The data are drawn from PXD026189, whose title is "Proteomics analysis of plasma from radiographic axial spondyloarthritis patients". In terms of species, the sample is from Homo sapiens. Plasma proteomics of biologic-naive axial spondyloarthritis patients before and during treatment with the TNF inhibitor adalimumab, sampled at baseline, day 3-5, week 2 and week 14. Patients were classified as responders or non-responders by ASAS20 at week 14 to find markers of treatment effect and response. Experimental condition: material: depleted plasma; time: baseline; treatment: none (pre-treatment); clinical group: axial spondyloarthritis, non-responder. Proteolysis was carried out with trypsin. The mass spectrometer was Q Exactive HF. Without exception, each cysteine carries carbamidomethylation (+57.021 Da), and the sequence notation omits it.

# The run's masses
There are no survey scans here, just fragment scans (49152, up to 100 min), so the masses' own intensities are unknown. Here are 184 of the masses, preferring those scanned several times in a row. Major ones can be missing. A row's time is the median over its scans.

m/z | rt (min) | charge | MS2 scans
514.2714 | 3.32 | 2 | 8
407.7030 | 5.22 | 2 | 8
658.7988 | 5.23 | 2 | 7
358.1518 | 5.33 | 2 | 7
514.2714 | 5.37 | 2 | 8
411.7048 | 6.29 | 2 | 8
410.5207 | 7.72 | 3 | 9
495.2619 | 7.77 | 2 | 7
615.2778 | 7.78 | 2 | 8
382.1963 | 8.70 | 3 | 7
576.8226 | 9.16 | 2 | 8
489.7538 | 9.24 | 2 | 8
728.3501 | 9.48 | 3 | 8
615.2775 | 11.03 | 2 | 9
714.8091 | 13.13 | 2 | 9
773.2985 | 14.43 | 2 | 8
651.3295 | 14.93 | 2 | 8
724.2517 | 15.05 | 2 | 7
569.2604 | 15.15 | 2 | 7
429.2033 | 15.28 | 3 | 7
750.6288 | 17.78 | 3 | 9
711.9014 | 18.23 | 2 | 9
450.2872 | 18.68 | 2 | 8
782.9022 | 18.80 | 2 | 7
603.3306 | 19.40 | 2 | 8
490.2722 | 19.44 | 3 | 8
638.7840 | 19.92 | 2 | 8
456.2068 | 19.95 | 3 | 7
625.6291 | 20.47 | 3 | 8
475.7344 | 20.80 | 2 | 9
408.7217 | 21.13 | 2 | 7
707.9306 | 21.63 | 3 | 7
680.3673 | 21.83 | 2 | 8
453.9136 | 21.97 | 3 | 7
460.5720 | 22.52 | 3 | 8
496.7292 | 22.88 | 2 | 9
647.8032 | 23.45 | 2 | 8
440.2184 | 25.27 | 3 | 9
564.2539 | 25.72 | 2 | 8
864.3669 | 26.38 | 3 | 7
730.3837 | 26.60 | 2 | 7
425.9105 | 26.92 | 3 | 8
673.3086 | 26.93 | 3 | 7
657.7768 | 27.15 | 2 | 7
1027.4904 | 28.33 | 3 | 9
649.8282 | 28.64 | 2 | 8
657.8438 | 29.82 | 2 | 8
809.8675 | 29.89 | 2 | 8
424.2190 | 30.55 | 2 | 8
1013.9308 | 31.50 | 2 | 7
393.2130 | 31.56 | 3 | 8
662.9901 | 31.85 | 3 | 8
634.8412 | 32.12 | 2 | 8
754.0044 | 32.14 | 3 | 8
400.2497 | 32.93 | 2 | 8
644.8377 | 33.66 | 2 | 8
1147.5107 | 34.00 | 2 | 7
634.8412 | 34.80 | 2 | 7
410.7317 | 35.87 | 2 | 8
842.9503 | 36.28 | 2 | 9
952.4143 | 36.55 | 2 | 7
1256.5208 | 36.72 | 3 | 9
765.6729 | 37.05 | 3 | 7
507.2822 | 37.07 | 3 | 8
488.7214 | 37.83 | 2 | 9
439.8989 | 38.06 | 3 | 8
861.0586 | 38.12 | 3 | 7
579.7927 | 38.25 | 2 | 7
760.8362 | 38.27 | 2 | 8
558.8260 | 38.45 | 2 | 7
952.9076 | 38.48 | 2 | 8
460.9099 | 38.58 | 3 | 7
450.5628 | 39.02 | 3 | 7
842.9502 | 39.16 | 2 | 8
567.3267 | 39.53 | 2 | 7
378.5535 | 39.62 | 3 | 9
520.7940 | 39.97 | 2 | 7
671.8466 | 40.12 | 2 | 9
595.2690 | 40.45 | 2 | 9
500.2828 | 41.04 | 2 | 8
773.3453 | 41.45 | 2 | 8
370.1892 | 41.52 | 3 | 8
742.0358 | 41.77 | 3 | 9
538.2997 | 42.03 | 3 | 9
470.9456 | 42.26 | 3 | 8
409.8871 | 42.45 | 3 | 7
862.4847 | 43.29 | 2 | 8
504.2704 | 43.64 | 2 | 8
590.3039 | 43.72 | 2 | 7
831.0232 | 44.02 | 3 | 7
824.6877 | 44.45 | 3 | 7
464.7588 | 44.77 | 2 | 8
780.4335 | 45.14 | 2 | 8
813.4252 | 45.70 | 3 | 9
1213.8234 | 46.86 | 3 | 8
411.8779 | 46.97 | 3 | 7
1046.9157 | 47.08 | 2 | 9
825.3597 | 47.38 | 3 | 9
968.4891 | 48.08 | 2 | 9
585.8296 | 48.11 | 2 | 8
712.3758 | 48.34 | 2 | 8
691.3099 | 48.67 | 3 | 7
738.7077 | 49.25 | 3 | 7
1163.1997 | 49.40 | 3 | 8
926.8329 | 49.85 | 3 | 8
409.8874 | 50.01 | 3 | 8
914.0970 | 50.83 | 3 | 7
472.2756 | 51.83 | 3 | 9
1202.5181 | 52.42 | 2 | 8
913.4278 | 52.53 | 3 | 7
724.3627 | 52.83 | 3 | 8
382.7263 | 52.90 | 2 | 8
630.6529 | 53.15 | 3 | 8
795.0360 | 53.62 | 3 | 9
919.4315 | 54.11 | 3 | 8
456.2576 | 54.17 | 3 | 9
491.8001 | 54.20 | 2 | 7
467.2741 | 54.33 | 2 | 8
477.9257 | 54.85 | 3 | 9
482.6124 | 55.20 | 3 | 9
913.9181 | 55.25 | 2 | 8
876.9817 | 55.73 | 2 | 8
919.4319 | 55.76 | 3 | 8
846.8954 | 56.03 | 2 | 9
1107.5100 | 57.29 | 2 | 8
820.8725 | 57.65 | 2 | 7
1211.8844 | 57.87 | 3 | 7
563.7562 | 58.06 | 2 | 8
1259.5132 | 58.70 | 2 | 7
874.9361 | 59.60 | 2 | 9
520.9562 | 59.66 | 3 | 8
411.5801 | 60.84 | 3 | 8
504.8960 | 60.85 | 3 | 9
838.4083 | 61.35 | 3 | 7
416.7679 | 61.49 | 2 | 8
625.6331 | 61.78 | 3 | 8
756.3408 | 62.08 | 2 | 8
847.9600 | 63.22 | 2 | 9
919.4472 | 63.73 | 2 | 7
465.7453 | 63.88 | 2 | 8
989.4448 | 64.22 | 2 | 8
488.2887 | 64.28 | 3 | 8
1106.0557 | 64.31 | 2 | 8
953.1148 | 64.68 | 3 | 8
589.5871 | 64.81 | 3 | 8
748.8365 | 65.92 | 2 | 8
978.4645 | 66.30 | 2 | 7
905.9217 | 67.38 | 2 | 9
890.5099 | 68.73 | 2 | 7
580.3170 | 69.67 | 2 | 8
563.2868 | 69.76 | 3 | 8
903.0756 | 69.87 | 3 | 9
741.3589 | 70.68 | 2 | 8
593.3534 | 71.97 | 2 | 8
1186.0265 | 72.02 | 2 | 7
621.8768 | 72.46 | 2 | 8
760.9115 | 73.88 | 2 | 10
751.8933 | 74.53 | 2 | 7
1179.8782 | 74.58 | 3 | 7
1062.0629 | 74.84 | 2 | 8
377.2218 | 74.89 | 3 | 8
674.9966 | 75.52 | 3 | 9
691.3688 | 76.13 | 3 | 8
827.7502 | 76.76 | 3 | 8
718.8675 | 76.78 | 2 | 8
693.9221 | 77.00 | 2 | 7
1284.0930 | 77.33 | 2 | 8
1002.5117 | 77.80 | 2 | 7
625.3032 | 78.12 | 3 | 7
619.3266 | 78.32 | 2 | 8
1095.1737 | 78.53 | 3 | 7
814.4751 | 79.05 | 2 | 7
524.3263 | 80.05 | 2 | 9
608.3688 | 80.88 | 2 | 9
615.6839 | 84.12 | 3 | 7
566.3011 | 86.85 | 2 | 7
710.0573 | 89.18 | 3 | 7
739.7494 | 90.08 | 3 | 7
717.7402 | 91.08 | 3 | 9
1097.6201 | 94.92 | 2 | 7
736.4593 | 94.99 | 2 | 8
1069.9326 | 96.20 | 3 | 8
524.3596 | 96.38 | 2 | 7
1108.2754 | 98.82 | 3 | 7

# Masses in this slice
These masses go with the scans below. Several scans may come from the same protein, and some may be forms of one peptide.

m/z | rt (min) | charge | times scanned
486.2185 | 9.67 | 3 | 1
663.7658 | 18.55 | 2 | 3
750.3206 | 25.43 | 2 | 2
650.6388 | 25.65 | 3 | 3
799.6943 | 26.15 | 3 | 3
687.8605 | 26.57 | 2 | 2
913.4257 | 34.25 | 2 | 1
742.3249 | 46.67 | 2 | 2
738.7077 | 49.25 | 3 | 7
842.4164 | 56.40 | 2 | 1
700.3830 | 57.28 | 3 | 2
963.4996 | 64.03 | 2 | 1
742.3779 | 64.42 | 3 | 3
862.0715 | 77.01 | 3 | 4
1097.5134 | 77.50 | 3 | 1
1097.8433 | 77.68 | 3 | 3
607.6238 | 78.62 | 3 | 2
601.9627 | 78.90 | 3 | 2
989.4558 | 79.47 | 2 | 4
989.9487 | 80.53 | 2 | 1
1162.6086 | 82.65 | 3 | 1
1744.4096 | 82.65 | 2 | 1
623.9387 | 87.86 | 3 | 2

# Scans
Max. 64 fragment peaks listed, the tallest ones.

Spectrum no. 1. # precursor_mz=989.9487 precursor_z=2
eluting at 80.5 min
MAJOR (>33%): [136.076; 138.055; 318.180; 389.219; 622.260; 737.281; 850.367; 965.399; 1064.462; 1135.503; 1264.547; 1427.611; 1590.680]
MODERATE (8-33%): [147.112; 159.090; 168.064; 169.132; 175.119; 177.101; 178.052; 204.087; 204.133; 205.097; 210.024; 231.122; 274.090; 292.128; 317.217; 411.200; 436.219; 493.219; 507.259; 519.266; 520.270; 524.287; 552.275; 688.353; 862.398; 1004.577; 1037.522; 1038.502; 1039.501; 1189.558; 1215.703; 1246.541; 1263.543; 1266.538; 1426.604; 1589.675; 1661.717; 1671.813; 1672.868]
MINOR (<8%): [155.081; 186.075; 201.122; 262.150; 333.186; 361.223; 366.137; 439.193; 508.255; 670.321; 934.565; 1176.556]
First choice: GFLAYYQ(+0.98)AVDLDECASR [confident]
Fragment matches: 175.119 -> y(1)+ +R, 262.150 -> y(2)+ +S, 333.186 -> y(3)+ +A, 493.219 -> y(4)+ +C, 622.260 -> y(5)+ +E, 737.281 -> y(6)+ +D, 850.367 -> y(7)+ +L, 965.399 -> y(8)+ +D, 1064.462 -> y(9)+ +V, 1135.503 -> y(10)+ +A, 1264.547 -> y(11)+ +Q(+0.98), 1427.611 -> y(12)+ +Y, 1590.680 -> y(13)+ +Y, 1661.717 -> y(14)+ +A, 205.097 -> b(2)+ +GF, 318.180 -> b(3)+ +L, 389.219 -> b(4)+ +A, 552.275 -> b(5)+ +Y, 1246.541 -> y(11)-H2O+, 177.101 -> a(2)+, 361.223 -> a(4)+, 524.287 -> a(5)+, 136.076 -> Y immonium

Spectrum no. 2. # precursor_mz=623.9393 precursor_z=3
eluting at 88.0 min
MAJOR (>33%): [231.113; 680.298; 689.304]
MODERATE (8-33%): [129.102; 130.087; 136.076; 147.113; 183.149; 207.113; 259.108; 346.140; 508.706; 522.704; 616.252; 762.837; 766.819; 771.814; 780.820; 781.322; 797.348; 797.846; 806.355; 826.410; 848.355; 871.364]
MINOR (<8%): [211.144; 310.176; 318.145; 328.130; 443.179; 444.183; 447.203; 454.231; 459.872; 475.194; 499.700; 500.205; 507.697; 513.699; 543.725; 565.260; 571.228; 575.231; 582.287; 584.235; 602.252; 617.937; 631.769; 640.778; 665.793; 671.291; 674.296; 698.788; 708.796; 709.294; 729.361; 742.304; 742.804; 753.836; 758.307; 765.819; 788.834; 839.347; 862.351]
First choice: QTDCERNIQCVTCGK via the M+1 peak [tentative]
Fragment matches: 147.113 -> y(1)+ +K, 762.837 -> y(12)++, 129.102 -> y(1)-H2O+, 130.087 -> y(1)-NH3+, 447.203 -> y(4)-H2O+, 753.836 -> y(12)-H2O++, 862.351 -> y(14)-NH3++, 617.937 -> precursor-NH3+++

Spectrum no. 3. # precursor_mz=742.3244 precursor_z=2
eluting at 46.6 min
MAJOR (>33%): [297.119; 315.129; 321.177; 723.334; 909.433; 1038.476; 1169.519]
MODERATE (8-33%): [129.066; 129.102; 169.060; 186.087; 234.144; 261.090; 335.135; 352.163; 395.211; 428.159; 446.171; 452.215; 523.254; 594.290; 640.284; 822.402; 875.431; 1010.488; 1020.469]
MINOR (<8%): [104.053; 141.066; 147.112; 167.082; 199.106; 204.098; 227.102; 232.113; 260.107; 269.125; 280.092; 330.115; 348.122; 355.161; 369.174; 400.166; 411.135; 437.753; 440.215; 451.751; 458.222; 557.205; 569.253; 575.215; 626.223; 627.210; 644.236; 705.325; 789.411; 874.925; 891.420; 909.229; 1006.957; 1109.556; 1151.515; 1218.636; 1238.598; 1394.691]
First choice: EGQMESVEAAMSSK [confident]
Fragment matches: 147.112 -> y(1)+ +K, 234.144 -> y(2)+ +S, 321.177 -> y(3)+ +S, 452.215 -> y(4)+ +M, 523.254 -> y(5)+ +A, 594.290 -> y(6)+ +A, 723.334 -> y(7)+ +E, 822.402 -> y(8)+ +V, 909.433 -> y(9)+ +S, 1038.476 -> y(10)+ +E, 1169.519 -> y(11)+ +M, 315.129 -> b(3)+ +EGQ, 446.171 -> b(4)+ +M, 575.215 -> b(5)+ +E, 129.102 -> y(1)-H2O+, 705.325 -> y(7)-H2O+, 891.420 -> y(9)-H2O+, 1020.469 -> y(10)-H2O+, 1151.515 -> y(11)-H2O+, 640.284 -> y(12)-H2O++, 169.060 -> b(2)-H2O+, 297.119 -> b(3)-H2O+, 428.159 -> b(4)-H2O+, 557.205 -> b(5)-H2O+, 644.236 -> b(6)-H2O+, 186.087 -> internal-GQ, 232.113 -> internal-QM-CO, 260.107 -> internal-QM, 261.090 -> internal-ME, 348.122 -> internal-MES, 104.053 -> M immonium

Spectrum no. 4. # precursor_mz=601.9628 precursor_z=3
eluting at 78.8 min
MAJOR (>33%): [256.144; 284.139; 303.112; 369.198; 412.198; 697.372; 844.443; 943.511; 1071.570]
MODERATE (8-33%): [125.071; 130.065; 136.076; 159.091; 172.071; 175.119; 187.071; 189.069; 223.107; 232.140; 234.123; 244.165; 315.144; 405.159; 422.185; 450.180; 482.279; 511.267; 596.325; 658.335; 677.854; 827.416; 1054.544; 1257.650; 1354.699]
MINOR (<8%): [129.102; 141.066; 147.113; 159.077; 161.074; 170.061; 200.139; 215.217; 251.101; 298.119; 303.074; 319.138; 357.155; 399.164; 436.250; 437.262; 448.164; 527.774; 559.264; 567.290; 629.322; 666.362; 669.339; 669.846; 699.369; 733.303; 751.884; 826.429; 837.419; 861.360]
First choice: MGNFPWQVFTNIHGR [confident]
Fragment matches: 175.119 -> y(1)+ +R, 232.140 -> y(2)+ +G, 369.198 -> y(3)+ +H, 482.279 -> y(4)+ +I, 596.325 -> y(5)+ +N, 697.372 -> y(6)+ +T, 844.443 -> y(7)+ +F, 943.511 -> y(8)+ +V, 1071.570 -> y(9)+ +Q, 1257.650 -> y(10)+ +W, 629.322 -> y(10)++, 1354.699 -> y(11)+ +P, 677.854 -> y(11)++, 189.069 -> b(2)+ +MG, 303.112 -> b(3)+ +N, 450.180 -> b(4)+ +F, 826.429 -> y(7)-H2O+, 827.416 -> y(7)-NH3+, 1054.544 -> y(9)-NH3+, 527.774 -> y(9)-NH3++, 669.339 -> y(11)-NH3++, 161.074 -> a(2)+, 422.185 -> a(4)+, 172.071 -> internal-GN, 256.144 -> internal-PW-CO, 284.139 -> internal-PW, 315.144 -> internal-WQ, 319.138 -> internal-GNF, 412.198 -> internal-PWQ, 511.267 -> internal-PWQV, 559.264 -> internal-FPWQ, 658.335 -> internal-PWQVF, 159.091 -> W immonium, 669.846 -> y(11)-NH3++ isotope

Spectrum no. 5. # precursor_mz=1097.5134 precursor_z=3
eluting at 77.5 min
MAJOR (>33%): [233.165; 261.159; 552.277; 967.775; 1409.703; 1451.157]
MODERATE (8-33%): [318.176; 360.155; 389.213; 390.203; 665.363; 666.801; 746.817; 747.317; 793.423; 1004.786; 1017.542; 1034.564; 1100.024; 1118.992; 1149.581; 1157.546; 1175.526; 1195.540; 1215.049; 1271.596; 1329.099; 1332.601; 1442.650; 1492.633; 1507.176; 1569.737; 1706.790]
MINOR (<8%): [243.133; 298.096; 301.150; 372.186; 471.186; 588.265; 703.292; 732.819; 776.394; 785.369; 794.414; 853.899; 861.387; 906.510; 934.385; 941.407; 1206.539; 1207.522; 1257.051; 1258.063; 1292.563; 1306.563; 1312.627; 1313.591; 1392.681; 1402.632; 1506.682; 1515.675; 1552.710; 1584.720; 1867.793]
First choice: FLEPFDIDDHQQVHCPYDQLQIYANGK [confident]
Fragment matches: 318.176 -> y(3)+ +NGK, 389.213 -> y(4)+ +A, 552.277 -> y(5)+ +Y, 665.363 -> y(6)+ +I, 793.423 -> y(7)+ +Q, 906.510 -> y(8)+ +L, 1034.564 -> y(9)+ +Q, 1149.581 -> y(10)+ +D, 1409.703 -> y(12)+ +PY, 1569.737 -> y(13)+ +C, 785.369 -> y(13)++, 1706.790 -> y(14)+ +H, 853.899 -> y(14)++, 1100.024 -> y(18)++, 1157.546 -> y(19)++ +D, 1215.049 -> y(20)++ +D, 1271.596 -> y(21)++ +I, 1329.099 -> y(22)++ +D, 1402.632 -> y(23)++ +F, 1451.157 -> y(24)++ +P, 967.775 -> y(24)+++, 1515.675 -> y(25)++ +E, 261.159 -> b(2)+ +FL, 390.203 -> b(3)+ +E, 1584.720 -> b(13)+, 861.387 -> b(14)++ +H, 941.407 -> b(15)++ +C, 1313.591 -> b(21)++, 301.150 -> y(3)-NH3+, 776.394 -> y(7)-NH3+, 1017.542 -> y(9)-NH3+, 1392.681 -> y(12)-NH3+, 1552.710 -> y(13)-NH3+, 1206.539 -> y(20)-NH3++, 1506.682 -> y(25)-H2O++, 1507.176 -> y(25)-NH3++, 372.186 -> b(3)-H2O+, 1442.650 -> b(23)-H2O++, 233.165 -> a(2)+, 243.133 -> internal-LE, 298.096 -> internal-HC, 360.155 -> internal-PFD, 588.265 -> internal-PFDID, 703.292 -> internal-PFDIDD

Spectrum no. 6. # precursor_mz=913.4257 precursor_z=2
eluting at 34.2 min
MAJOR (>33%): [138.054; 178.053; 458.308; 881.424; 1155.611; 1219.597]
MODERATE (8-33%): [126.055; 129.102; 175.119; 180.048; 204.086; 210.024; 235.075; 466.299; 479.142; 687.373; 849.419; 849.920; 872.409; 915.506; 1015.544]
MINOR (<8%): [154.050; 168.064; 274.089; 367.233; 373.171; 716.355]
First choice: SM(+15.99)EDKGM(+15.99)TNINDGLLR [fairly confident]
Fragment matches: 175.119 -> y(1)+ +R, 458.308 -> y(4)+ +GLL, 687.373 -> y(6)+ +ND, 1015.544 -> y(9)+ +TNI, 1219.597 -> y(11)+ +GM(+15.99), 235.075 -> b(2)+ +SM(+15.99), 479.142 -> b(4)+ +ED, 1155.611 -> y(11)-CH4SO+, 881.424 -> precursor-CH4SO++, 373.171 -> internal-EDK

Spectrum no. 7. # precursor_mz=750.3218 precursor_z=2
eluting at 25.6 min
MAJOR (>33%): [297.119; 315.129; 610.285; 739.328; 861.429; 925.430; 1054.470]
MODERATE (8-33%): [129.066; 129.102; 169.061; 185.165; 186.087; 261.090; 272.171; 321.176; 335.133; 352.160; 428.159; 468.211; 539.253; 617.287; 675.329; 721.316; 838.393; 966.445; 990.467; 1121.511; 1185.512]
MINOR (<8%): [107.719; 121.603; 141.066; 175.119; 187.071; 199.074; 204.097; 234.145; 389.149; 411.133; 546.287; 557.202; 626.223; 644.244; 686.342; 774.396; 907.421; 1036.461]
Compared with scan 3, the neutral mass is about 15.99 Da heavier. The peaks in common include scan 3's b(3)+, y(2)+ and y(3)+. Moved by the same mass: scan 3's y(4)+ to 468.211, y(5)+ to 539.253, y(6)+ to 610.285, y(7)+ to 739.328, y(8)+ to 838.393.
First choice: EGQMESVEAAM(+15.99)SSK [confident]
Fragment matches: 234.145 -> y(2)+ +SK, 321.176 -> y(3)+ +S, 468.211 -> y(4)+ +M(+15.99), 539.253 -> y(5)+ +A, 610.285 -> y(6)+ +A, 739.328 -> y(7)+ +E, 838.393 -> y(8)+ +V, 925.430 -> y(9)+ +S, 1054.470 -> y(10)+ +E, 1185.512 -> y(11)+ +M, 187.071 -> b(2)+ +EG, 315.129 -> b(3)+ +Q, 129.102 -> y(1)-H2O+, 546.287 -> y(6)-CH4SO+, 675.329 -> y(7)-CH4SO+, 721.316 -> y(7)-H2O+, 774.396 -> y(8)-CH4SO+, 861.429 -> y(9)-CH4SO+, 907.421 -> y(9)-H2O+, 990.467 -> y(10)-CH4SO+, 1036.461 -> y(10)-H2O+, 1121.511 -> y(11)-CH4SO+, 169.061 -> b(2)-H2O+, 297.119 -> b(3)-H2O+, 428.159 -> b(4)-H2O+, 557.202 -> b(5)-H2O+, 186.087 -> internal-GQ, 261.090 -> internal-ME, 389.149 -> internal-QME

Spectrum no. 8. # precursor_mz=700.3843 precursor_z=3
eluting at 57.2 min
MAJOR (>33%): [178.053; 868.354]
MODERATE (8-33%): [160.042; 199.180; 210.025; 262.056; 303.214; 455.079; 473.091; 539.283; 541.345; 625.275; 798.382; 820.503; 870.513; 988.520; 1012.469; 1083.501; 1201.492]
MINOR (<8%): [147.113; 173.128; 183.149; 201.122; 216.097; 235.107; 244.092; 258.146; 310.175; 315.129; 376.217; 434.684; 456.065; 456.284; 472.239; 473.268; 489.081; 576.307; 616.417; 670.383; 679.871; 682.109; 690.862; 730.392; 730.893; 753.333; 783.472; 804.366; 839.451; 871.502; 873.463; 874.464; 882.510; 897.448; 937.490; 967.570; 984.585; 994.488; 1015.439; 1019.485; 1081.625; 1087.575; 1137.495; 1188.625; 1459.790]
First choice: LIQDAVTGLTVNGQITGDKR [fairly confident]
Fragment matches: 303.214 -> y(2)+ +KR, 576.307 -> y(5)+ +TGD, 874.464 -> y(8)+ +GQI, 988.520 -> y(9)+ +N, 1087.575 -> y(10)+ +V, 1188.625 -> y(11)+ +T, 679.871 -> y(13)++ +GL, 1459.790 -> y(14)+ +T, 730.392 -> y(14)++, 199.180 -> a(2)+, 730.893 -> y(14)++ isotope
Looks chimeric with: RTM(+15.99)GYQDFADVVCYTQK (3+, m/z 699.98): 147.113 -> y(1)+, 376.217 -> y(3)+, 539.283 -> y(4)+, 625.275 -> b(5)+, 753.333 -> b(6)+, 798.382 -> y(6)+, 868.354 -> b(7)+, 897.448 -> y(7)+, 1012.469 -> y(8)+, 1201.492 -> b(10)+

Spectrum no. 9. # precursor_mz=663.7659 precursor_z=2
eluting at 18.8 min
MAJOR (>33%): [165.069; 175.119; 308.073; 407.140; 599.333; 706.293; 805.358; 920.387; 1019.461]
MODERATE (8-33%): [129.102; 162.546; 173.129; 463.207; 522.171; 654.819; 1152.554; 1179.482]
First choice: M(+15.99)CVDVNECQR [confident]
Fragment matches: 175.119 -> y(1)+ +R, 463.207 -> y(3)+ +CQ, 706.293 -> y(5)+ +NE, 805.358 -> y(6)+ +V, 920.387 -> y(7)+ +D, 1019.461 -> y(8)+ +V, 1179.482 -> y(9)+ +C, 308.073 -> b(2)+ +M(+15.99)C, 407.140 -> b(3)+ +V, 522.171 -> b(4)+ +D

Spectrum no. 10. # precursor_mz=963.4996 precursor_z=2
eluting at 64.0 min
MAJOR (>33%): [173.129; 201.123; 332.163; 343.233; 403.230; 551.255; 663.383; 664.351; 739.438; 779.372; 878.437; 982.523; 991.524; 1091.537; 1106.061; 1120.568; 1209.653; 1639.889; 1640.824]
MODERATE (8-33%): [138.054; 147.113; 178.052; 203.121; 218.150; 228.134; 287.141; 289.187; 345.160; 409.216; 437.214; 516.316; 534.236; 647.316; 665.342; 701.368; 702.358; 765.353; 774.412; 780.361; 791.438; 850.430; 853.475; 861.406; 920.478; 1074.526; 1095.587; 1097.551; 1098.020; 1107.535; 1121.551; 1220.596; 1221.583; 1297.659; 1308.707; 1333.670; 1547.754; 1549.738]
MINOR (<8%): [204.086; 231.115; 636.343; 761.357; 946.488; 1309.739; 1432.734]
First choice: HNIEVLEGNEQFINAAK [fairly confident]
Fragment matches: 147.113 -> y(1)+ +K, 218.150 -> y(2)+ +A, 289.187 -> y(3)+ +A, 403.230 -> y(4)+ +N, 516.316 -> y(5)+ +I, 663.383 -> y(6)+ +F, 791.438 -> y(7)+ +Q, 920.478 -> y(8)+ +E, 1091.537 -> y(10)+ +GN, 1220.596 -> y(11)+ +E, 1333.670 -> y(12)+ +L, 1432.734 -> y(13)+ +V, 201.123 -> y(2)-NH3+, 774.412 -> y(7)-NH3+, 1074.526 -> y(10)-NH3+

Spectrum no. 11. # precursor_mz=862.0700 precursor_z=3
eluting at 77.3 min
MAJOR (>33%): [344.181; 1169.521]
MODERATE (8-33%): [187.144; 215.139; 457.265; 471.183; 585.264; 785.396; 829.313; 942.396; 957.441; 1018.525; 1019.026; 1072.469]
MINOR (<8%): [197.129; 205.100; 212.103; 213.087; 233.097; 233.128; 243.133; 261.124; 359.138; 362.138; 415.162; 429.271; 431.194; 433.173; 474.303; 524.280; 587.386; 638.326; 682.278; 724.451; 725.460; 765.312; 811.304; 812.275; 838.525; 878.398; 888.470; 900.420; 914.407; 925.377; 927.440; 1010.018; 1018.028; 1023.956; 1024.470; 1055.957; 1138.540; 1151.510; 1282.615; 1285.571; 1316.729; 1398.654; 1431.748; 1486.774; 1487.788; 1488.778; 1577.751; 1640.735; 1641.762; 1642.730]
First choice: unidentified

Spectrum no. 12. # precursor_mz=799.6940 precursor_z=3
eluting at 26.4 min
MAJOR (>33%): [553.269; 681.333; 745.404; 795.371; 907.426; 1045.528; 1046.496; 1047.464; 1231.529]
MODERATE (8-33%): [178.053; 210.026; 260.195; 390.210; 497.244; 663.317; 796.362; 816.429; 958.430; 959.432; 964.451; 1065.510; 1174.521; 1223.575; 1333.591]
First choice: RPGGEPSPEGTTGQSYNQ(+0.98)YSQR [doubtful]
Fragment matches: 390.210 -> y(3)+ +SQR, 553.269 -> y(4)+ +Y, 796.362 -> y(6)+ +NQ(+0.98), 959.432 -> y(7)+ +Y, 1174.521 -> y(9)+ +QS, 1231.529 -> y(10)+ +G, 497.244 -> b(5)+, 681.333 -> b(7)+ +PS, 907.426 -> b(9)+ +PE, 964.451 -> b(10)+ +G, 1065.510 -> b(11)+ +T, 1223.575 -> b(13)+ +TG, 663.317 -> b(7)-H2O+, 1333.591 -> b(14)-H2O+

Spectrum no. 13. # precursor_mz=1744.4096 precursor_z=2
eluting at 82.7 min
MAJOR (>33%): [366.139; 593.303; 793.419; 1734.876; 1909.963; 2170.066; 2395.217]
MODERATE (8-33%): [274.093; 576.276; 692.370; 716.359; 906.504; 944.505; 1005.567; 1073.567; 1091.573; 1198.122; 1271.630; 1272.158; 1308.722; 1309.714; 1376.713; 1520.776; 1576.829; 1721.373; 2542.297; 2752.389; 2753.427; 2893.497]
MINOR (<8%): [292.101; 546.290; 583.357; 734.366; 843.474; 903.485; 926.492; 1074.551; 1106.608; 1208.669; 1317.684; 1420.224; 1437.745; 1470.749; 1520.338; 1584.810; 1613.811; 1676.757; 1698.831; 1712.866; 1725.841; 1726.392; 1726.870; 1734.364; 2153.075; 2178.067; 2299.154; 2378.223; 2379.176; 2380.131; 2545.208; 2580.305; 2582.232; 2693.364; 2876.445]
First choice: LFGEVTSPLFPKPYPNNFETTTVITVPTGYR via the M+2 peak [confident]
Fragment matches: 593.303 -> y(5)+, 692.370 -> y(6)+ +V, 793.419 -> y(7)+ +T, 906.504 -> y(8)+ +I, 1005.567 -> y(9)+ +V, 1106.608 -> y(10)+ +T, 1308.722 -> y(12)+ +TT, 1437.745 -> y(13)+ +E, 1584.810 -> y(14)+ +F, 1698.831 -> y(15)+ +N, 1909.963 -> y(17)+ +PN, 2170.066 -> y(19)+ +PY, 2395.217 -> y(21)+ +PK, 1198.122 -> y(21)++, 2542.297 -> y(22)+ +F, 1271.630 -> y(22)++, 2752.389 -> y(24)+ +PL, 1376.713 -> y(24)++, 1420.224 -> y(25)++ +S, 1470.749 -> y(26)++ +T, 546.290 -> b(5)+, 734.366 -> b(7)+ +TS, 944.505 -> b(9)+ +PL, 1091.573 -> b(10)+ +F, 1576.829 -> b(14)+, 2178.067 -> b(19)+, 2380.131 -> b(21)+ +TT, 2580.305 -> b(23)+ +TV, 2693.364 -> b(24)+ +I, 2893.497 -> b(26)+ +TV, 576.276 -> y(5)-NH3+, 2153.075 -> y(19)-NH3+, 2378.223 -> y(21)-NH3+, 716.359 -> b(7)-H2O+, 926.492 -> b(9)-H2O+, 1073.567 -> b(10)-H2O+, 2876.445 -> b(26)-NH3+, 1734.364 -> precursor-H2O++, 1734.876 -> precursor-NH3++, 583.357 -> internal-PLFPK, 1309.714 -> y(12)+ isotope

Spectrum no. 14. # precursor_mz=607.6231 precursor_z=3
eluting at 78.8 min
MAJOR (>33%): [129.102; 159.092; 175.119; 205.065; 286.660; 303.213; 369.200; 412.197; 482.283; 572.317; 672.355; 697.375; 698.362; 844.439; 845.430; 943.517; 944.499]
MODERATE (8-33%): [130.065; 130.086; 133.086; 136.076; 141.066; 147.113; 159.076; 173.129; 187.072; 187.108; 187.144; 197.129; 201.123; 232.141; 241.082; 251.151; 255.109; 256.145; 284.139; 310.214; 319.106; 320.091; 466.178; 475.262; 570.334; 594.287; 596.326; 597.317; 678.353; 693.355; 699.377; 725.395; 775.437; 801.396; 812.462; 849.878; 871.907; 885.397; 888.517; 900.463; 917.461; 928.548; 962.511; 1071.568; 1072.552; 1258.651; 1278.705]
First choice: M(+15.99)GNFPWQ(+0.98)VFTNIHGR [tentative]; alternatively M(+15.99)GNFPWQVFTN(+0.98)IHGR [tentative]
Fragment matches (best match): 175.119 -> y(1)+ +R, 232.141 -> y(2)+ +G, 369.200 -> y(3)+ +H, 482.283 -> y(4)+ +I, 596.326 -> y(5)+ +N, 697.375 -> y(6)+ +T, 844.439 -> y(7)+ +F, 943.517 -> y(8)+ +V, 1072.552 -> y(9)+ +Q(+0.98), 1258.651 -> y(10)+ +W, 678.353 -> y(11)++ +P, 205.065 -> b(2)+ +M(+15.99)G, 319.106 -> b(3)+ +N, 466.178 -> b(4)+ +F, 141.066 -> b(2)-CH4SO+, 255.109 -> b(3)-CH4SO+, 159.092 -> W immonium

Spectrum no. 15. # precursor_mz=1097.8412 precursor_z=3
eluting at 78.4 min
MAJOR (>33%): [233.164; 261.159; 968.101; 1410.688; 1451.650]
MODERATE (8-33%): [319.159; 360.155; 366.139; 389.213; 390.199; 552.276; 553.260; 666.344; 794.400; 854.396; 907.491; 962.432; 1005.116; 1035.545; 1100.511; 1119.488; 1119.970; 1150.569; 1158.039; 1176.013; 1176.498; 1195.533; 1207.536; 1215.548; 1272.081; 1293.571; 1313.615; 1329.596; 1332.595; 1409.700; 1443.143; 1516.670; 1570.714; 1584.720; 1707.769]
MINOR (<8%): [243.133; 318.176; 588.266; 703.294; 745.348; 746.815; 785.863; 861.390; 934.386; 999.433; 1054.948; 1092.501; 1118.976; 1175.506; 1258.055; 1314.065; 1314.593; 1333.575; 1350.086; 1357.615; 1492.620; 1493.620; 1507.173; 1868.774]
First choice: FLEPFDIDDHQQVHCPYDQLQIYAN(+0.98)GK [doubtful]; alternatively FLEPFDIDDHQQVHCPYDQLQ(+0.98)IYANGK [doubtful]
Fragment matches (best match): 319.159 -> y(3)+ +N(+0.98)GK, 553.260 -> y(5)+ +YA, 666.344 -> y(6)+ +I, 794.400 -> y(7)+ +Q, 907.491 -> y(8)+ +L, 1035.545 -> y(9)+ +Q, 1150.569 -> y(10)+ +D, 1313.615 -> y(11)+ +Y, 1410.688 -> y(12)+ +P, 1570.714 -> y(13)+ +C, 785.863 -> y(13)++, 1707.769 -> y(14)+ +H, 854.396 -> y(14)++, 1100.511 -> y(18)++, 1158.039 -> y(19)++ +D, 1215.548 -> y(20)++ +D, 1272.081 -> y(21)++ +I, 1329.596 -> y(22)++ +D, 968.101 -> y(24)+++ +PF, 261.159 -> b(2)+ +FL, 390.199 -> b(3)+ +E, 1092.501 -> b(9)+, 1357.615 -> b(11)+ +HQ, 1584.720 -> b(13)+ +QV, 861.390 -> b(14)++ +H, 1451.650 -> b(23)++, 1507.173 -> y(25)-H2O++, 1119.970 -> b(18)-H2O++, 1443.143 -> b(23)-NH3++, 233.164 -> a(2)+, 243.133 -> internal-LE, 360.155 -> internal-PFD, 588.266 -> internal-PFDID, 703.294 -> internal-PFDIDD, 745.348 -> internal-PYDQLQ

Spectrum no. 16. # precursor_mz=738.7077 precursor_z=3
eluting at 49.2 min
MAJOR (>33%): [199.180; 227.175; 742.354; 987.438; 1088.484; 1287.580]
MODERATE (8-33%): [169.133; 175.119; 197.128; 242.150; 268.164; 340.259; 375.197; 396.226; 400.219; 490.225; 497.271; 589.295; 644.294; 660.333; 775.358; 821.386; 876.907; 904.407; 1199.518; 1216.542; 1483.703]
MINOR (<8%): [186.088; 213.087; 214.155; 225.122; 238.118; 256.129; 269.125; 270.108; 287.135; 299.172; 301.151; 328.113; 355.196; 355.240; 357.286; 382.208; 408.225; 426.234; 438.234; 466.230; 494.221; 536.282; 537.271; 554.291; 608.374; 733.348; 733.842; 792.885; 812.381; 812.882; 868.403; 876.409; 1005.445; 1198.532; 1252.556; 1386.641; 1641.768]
First choice: not identified

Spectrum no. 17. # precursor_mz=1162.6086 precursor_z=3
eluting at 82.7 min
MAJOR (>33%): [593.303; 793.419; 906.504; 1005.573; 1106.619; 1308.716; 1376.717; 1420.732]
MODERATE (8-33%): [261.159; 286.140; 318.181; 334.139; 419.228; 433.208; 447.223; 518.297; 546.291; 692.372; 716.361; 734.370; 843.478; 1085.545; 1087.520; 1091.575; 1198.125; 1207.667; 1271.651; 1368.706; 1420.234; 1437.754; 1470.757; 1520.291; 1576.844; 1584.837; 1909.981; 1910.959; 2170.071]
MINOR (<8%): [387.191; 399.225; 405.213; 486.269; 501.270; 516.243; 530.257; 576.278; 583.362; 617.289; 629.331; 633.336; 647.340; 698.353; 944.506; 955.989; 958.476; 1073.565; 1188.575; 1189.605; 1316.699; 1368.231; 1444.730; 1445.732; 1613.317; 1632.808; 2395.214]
First choice: LFGEVTSPLFPKPYPNNFETTTVITVPTGYR [confident]
Fragment matches: 593.303 -> y(5)+, 692.372 -> y(6)+ +V, 793.419 -> y(7)+ +T, 906.504 -> y(8)+ +I, 1005.573 -> y(9)+ +V, 1106.619 -> y(10)+ +T, 1207.667 -> y(11)+ +T, 1308.716 -> y(12)+ +T, 1437.754 -> y(13)+ +E, 1584.837 -> y(14)+ +F, 2170.071 -> y(19)+, 1085.545 -> y(19)++, 2395.214 -> y(21)+ +PK, 1198.125 -> y(21)++, 1271.651 -> y(22)++ +F, 1376.717 -> y(24)++ +PL, 1420.234 -> y(25)++ +S, 1470.757 -> y(26)++ +T, 1520.291 -> y(27)++ +V, 1613.317 -> y(29)++ +GE, 261.159 -> b(2)+ +LF, 318.181 -> b(3)+ +G, 447.223 -> b(4)+ +E, 546.291 -> b(5)+ +V, 647.340 -> b(6)+ +T, 734.370 -> b(7)+ +S, 944.506 -> b(9)+ +PL, 1091.575 -> b(10)+ +F, 1576.844 -> b(14)+, 576.278 -> y(5)-NH3+, 1420.732 -> y(13)-NH3+, 1189.605 -> y(21)-NH3++, 629.331 -> b(6)-H2O+, 716.361 -> b(7)-H2O+, 1073.565 -> b(10)-H2O+, 419.228 -> a(4)+, 518.297 -> a(5)+, 286.140 -> internal-GEV, 334.139 -> internal-FGE, 399.225 -> internal-TSPL, 433.208 -> internal-FGEV, 486.269 -> internal-PKPY, 583.362 -> internal-PLFPK

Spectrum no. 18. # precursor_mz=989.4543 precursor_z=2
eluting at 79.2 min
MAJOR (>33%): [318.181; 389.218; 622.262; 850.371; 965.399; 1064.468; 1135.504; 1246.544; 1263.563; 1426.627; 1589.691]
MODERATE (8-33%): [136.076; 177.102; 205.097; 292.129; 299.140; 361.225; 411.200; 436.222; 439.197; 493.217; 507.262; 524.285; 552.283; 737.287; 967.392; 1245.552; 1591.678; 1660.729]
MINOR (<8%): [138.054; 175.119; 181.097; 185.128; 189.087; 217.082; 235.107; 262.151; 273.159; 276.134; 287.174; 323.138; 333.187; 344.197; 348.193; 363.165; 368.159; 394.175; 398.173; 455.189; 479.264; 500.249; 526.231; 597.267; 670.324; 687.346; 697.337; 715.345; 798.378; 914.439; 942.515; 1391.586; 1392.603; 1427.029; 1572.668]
Compared with scan 1, this peptide measures about 0.99 Da lighter. Shared peaks include scan 1's y(3)+, y(4)+, y(5)+, y(6)+, y(7)+, y(8)+, y(9)+ and y(10)+. Shifted by that mass: scan 1's y(11)+ to 1263.563, y(12)+ to 1426.627, y(13)+ to 1589.691, y(14)+ to 1660.729.
First choice: GFLAYYQAVDLDECASR [confident]
Fragment matches: 175.119 -> y(1)+ +R, 262.151 -> y(2)+ +S, 333.187 -> y(3)+ +A, 493.217 -> y(4)+ +C, 622.262 -> y(5)+ +E, 737.287 -> y(6)+ +D, 850.371 -> y(7)+ +L, 965.399 -> y(8)+ +D, 1064.468 -> y(9)+ +V, 1135.504 -> y(10)+ +A, 1263.563 -> y(11)+ +Q, 1426.627 -> y(12)+ +Y, 1589.691 -> y(13)+ +Y, 1660.729 -> y(14)+ +A, 205.097 -> b(2)+ +GF, 318.181 -> b(3)+ +L, 389.218 -> b(4)+ +A, 552.283 -> b(5)+ +Y, 715.345 -> b(6)+ +Y, 914.439 -> b(8)+ +QA, 1245.552 -> y(11)-H2O+, 1246.544 -> y(11)-NH3+, 1572.668 -> y(13)-NH3+, 697.337 -> b(6)-H2O+, 177.102 -> a(2)+, 361.225 -> a(4)+, 524.285 -> a(5)+, 687.346 -> a(6)+, 185.128 -> internal-LA, 235.107 -> internal-AY, 292.129 -> internal-YQ, 348.193 -> internal-LAY, 363.165 -> internal-YQA, 398.173 -> internal-AYY, 455.189 -> internal-YYQ, 526.231 -> internal-AYYQ, 136.076 -> Y immonium

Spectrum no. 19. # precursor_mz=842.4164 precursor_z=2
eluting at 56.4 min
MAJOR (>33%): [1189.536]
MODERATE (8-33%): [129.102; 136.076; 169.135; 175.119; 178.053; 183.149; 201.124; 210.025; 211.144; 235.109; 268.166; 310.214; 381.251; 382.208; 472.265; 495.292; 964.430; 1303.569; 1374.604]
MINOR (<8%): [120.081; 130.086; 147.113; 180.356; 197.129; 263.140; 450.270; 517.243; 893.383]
First choice: LPVANPQACENW(+15.99)LR [leaning]
Fragment matches: 175.119 -> y(1)+ +R, 893.383 -> y(6)+, 964.430 -> y(7)+ +A, 1189.536 -> y(9)+ +PQ, 1303.569 -> y(10)+ +N, 1374.604 -> y(11)+ +A, 211.144 -> b(2)+ +LP, 310.214 -> b(3)+ +V, 381.251 -> b(4)+ +A, 495.292 -> b(5)+ +N, 472.265 -> y(3)-H2O+, 183.149 -> a(2)+, 169.135 -> internal-PV-CO, 197.129 -> internal-PV, 268.166 -> internal-PVA, 382.208 -> internal-PVAN

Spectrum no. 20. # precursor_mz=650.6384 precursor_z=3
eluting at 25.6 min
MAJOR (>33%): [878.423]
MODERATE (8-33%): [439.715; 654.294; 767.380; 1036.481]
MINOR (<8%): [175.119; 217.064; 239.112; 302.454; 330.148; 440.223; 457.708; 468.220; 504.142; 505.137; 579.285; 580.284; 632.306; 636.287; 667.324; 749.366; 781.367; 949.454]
First choice: HTASAWLM(+15.99)SAPNSGPHNR [confident]
Fragment matches: 175.119 -> y(1)+ +R, 580.284 -> y(5)+, 667.324 -> y(6)+ +S, 781.367 -> y(7)+ +N, 878.423 -> y(8)+ +P, 439.715 -> y(8)++, 949.454 -> y(9)+ +A, 1036.481 -> y(10)+ +S, 239.112 -> b(2)+ +HT, 468.220 -> b(5)+ +ASA, 654.294 -> b(6)+ +W, 767.380 -> b(7)+ +L, 457.708 -> b(8)++ +M(+15.99), 636.287 -> b(6)-H2O+, 749.366 -> b(7)-H2O+, 440.223 -> a(5)+

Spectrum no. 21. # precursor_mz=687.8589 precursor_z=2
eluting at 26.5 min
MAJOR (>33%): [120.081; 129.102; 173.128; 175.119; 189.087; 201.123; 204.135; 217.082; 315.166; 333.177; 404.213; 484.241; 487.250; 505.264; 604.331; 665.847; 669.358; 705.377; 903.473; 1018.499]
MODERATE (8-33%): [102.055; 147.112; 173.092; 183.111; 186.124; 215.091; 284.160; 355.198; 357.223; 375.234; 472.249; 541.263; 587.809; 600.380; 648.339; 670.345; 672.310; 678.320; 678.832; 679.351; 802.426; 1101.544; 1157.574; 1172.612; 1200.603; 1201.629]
First choice: TVRDTLPSCAVR [confident]
Fragment matches: 175.119 -> y(1)+ +R, 505.264 -> y(4)+ +CAV, 802.426 -> y(7)+ +LPS, 903.473 -> y(8)+ +T, 1018.499 -> y(9)+ +D, 587.809 -> y(10)++ +R, 201.123 -> b(2)+ +TV, 357.223 -> b(3)+ +R, 472.249 -> b(4)+ +D, 1101.544 -> b(10)+, 1200.603 -> b(11)+ +V, 672.310 -> y(6)-NH3+, 1157.574 -> y(10)-NH3+, 183.111 -> b(2)-H2O+, 669.358 -> b(6)-NH3+, 173.128 -> a(2)+, 1172.612 -> a(11)+, 679.351 -> precursor-NH3++

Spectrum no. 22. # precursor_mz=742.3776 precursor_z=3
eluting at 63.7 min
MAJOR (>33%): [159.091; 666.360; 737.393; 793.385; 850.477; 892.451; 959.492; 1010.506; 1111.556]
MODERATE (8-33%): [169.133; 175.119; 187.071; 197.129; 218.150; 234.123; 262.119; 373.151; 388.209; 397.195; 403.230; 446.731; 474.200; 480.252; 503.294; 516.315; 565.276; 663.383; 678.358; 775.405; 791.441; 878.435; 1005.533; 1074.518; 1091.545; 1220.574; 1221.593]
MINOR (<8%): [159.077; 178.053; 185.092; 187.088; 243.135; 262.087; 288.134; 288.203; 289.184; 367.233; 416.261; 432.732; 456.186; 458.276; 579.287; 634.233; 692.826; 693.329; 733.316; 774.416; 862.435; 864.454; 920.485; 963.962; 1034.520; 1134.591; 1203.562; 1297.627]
Relative to scan 10, the neutral mass is about 299.13 Da heavier. Recurring here: scan 10's y(3)+, y(4)+, y(5)+, y(6)+, y(7)+, y(8)+, y(10)+ and y(11)+.
First choice: LGEHNIEVLEGNEQFINAAK [confident]
Fragment matches: 218.150 -> y(2)+ +AK, 289.184 -> y(3)+ +A, 403.230 -> y(4)+ +N, 516.315 -> y(5)+ +I, 663.383 -> y(6)+ +F, 791.441 -> y(7)+ +Q, 920.485 -> y(8)+ +E, 1034.520 -> y(9)+ +N, 1091.545 -> y(10)+ +G, 1220.574 -> y(11)+ +E, 793.385 -> b(7)+, 397.195 -> b(7)++, 892.451 -> b(8)+ +V, 446.731 -> b(8)++, 1005.533 -> b(9)+ +L, 1134.591 -> b(10)+ +E, 774.416 -> y(7)-NH3+, 1074.518 -> y(10)-NH3+, 1203.562 -> y(11)-NH3+, 864.454 -> a(8)+
Looks chimeric with: GEWTCIAYSQLR (2+, m/z 742.35): 175.119 -> y(1)+, 187.071 -> b(2)+, 288.203 -> y(2)+, 373.151 -> b(3)+, 416.261 -> y(3)+, 474.200 -> b(4)+, 503.294 -> y(4)+, 666.360 -> y(5)+, 737.393 -> y(6)+, 850.477 -> y(7)+, 1010.506 -> y(8)+, 1111.556 -> y(9)+, 1297.627 -> y(10)+

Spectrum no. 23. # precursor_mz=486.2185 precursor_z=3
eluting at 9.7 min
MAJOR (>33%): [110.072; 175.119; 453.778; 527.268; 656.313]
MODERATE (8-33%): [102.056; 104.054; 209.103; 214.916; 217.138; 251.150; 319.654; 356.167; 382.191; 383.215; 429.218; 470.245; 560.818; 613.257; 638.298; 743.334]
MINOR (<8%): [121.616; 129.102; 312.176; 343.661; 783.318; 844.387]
First choice: MLHACTSEGSAHR [confident]
Fragment matches: 175.119 -> y(1)+ +R, 312.176 -> y(2)+ +H, 383.215 -> y(3)+ +A, 470.245 -> y(4)+ +S, 527.268 -> y(5)+ +G, 656.313 -> y(6)+ +E, 743.334 -> y(7)+ +S, 844.387 -> y(8)+ +T, 382.191 -> b(3)+ +MLH, 613.257 -> b(5)+ +AC, 638.298 -> y(6)-H2O+, 319.654 -> y(6)-H2O++, 783.318 -> b(7)-H2O+, 217.138 -> a(2)+, 209.103 -> internal-HA, 251.150 -> internal-LH, 102.056 -> E immonium, 104.054 -> M immonium, 110.072 -> H immonium

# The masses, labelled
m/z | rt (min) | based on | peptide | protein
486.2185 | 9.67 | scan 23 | MLHACTSEGSAHR | HGFAC
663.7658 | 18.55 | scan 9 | M(+15.99)CVDVNECQR | FBLN1
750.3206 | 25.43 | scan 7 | EGQMESVEAAM(+15.99)SSK | SERPINA7
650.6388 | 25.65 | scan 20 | HTASAWLM(+15.99)SAPNSGPHNR | PGLYRP2
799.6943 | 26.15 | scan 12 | RPGGEPSPEGTTGQSYNQ(+0.98)YSQR (only a guess) | FN1, if the peptide is right
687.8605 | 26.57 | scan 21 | TVRDTLPSCAVR | PGLYRP2
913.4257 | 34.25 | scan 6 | SM(+15.99)EDKGM(+15.99)TNINDGLLR | ITIH3
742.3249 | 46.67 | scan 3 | EGQMESVEAAMSSK | SERPINA7
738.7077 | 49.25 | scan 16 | unknown | -
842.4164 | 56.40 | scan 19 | LPVANPQACENW(+15.99)LR (uncertain) | C1R, if the peptide is right
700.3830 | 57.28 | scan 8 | LIQDAVTGLTVNGQITGDKR | ITIH3
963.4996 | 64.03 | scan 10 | HNIEVLEGNEQFINAAK | PRSS1 (or a close relative)
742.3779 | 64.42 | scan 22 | LGEHNIEVLEGNEQFINAAK | PRSS1 (or a close relative)
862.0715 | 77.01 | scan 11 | unknown | -
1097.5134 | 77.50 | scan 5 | FLEPFDIDDHQQVHCPYDQLQIYANGK | C1R
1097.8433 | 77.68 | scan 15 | FLEPFDIDDHQQVHCPYDQLQIYAN(+0.98)GK (only a guess) | C1R, if the peptide is right
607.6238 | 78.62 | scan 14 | M(+15.99)GNFPWQ(+0.98)VFTNIHGR (site uncertain) | C1R
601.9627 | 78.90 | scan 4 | MGNFPWQVFTNIHGR | C1R
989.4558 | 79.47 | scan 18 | GFLAYYQAVDLDECASR | C1R
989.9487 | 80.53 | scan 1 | GFLAYYQ(+0.98)AVDLDECASR | C1R
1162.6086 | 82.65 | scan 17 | LFGEVTSPLFPKPYPNNFETTTVITVPTGYR | C1R
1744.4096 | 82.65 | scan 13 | LFGEVTSPLFPKPYPNNFETTTVITVPTGYR via the M+2 peak | C1R
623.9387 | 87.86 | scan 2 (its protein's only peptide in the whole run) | QTDCERNIQCVTCGK via the M+1 peak (uncertain) | ZBTB47, if the peptide is right (rests on one peptide)

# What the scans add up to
- Scans 1, 4, 5, 13, 14, 17 and 18: 4 peptides of Complement C1r subcomponent (C1R, P00736). These scans cover residues 25-55, 133-149, 236-262 and 472-486 of its 705 residues. Scans 15 and 19 may belong here too.
- Scans 6 and 8: 2 peptides of Inter-alpha-trypsin inhibitor heavy chain H3 (ITIH3, Q06033). These scans cover residues 353-368 and 679-698 of its 890 residues.
- Scans 10 and 22: 2 peptides of Serine protease 1 (PRSS1, P07477). These scans cover residues 73-92 of its 247 residues. Each could also come from a close relative.
- Scans 20 and 21: 2 peptides of N-acetylmuramoyl-L-alanine amidase (PGLYRP2, Q96PD5). These scans cover residues 48-65 and 498-509 of its 576 residues.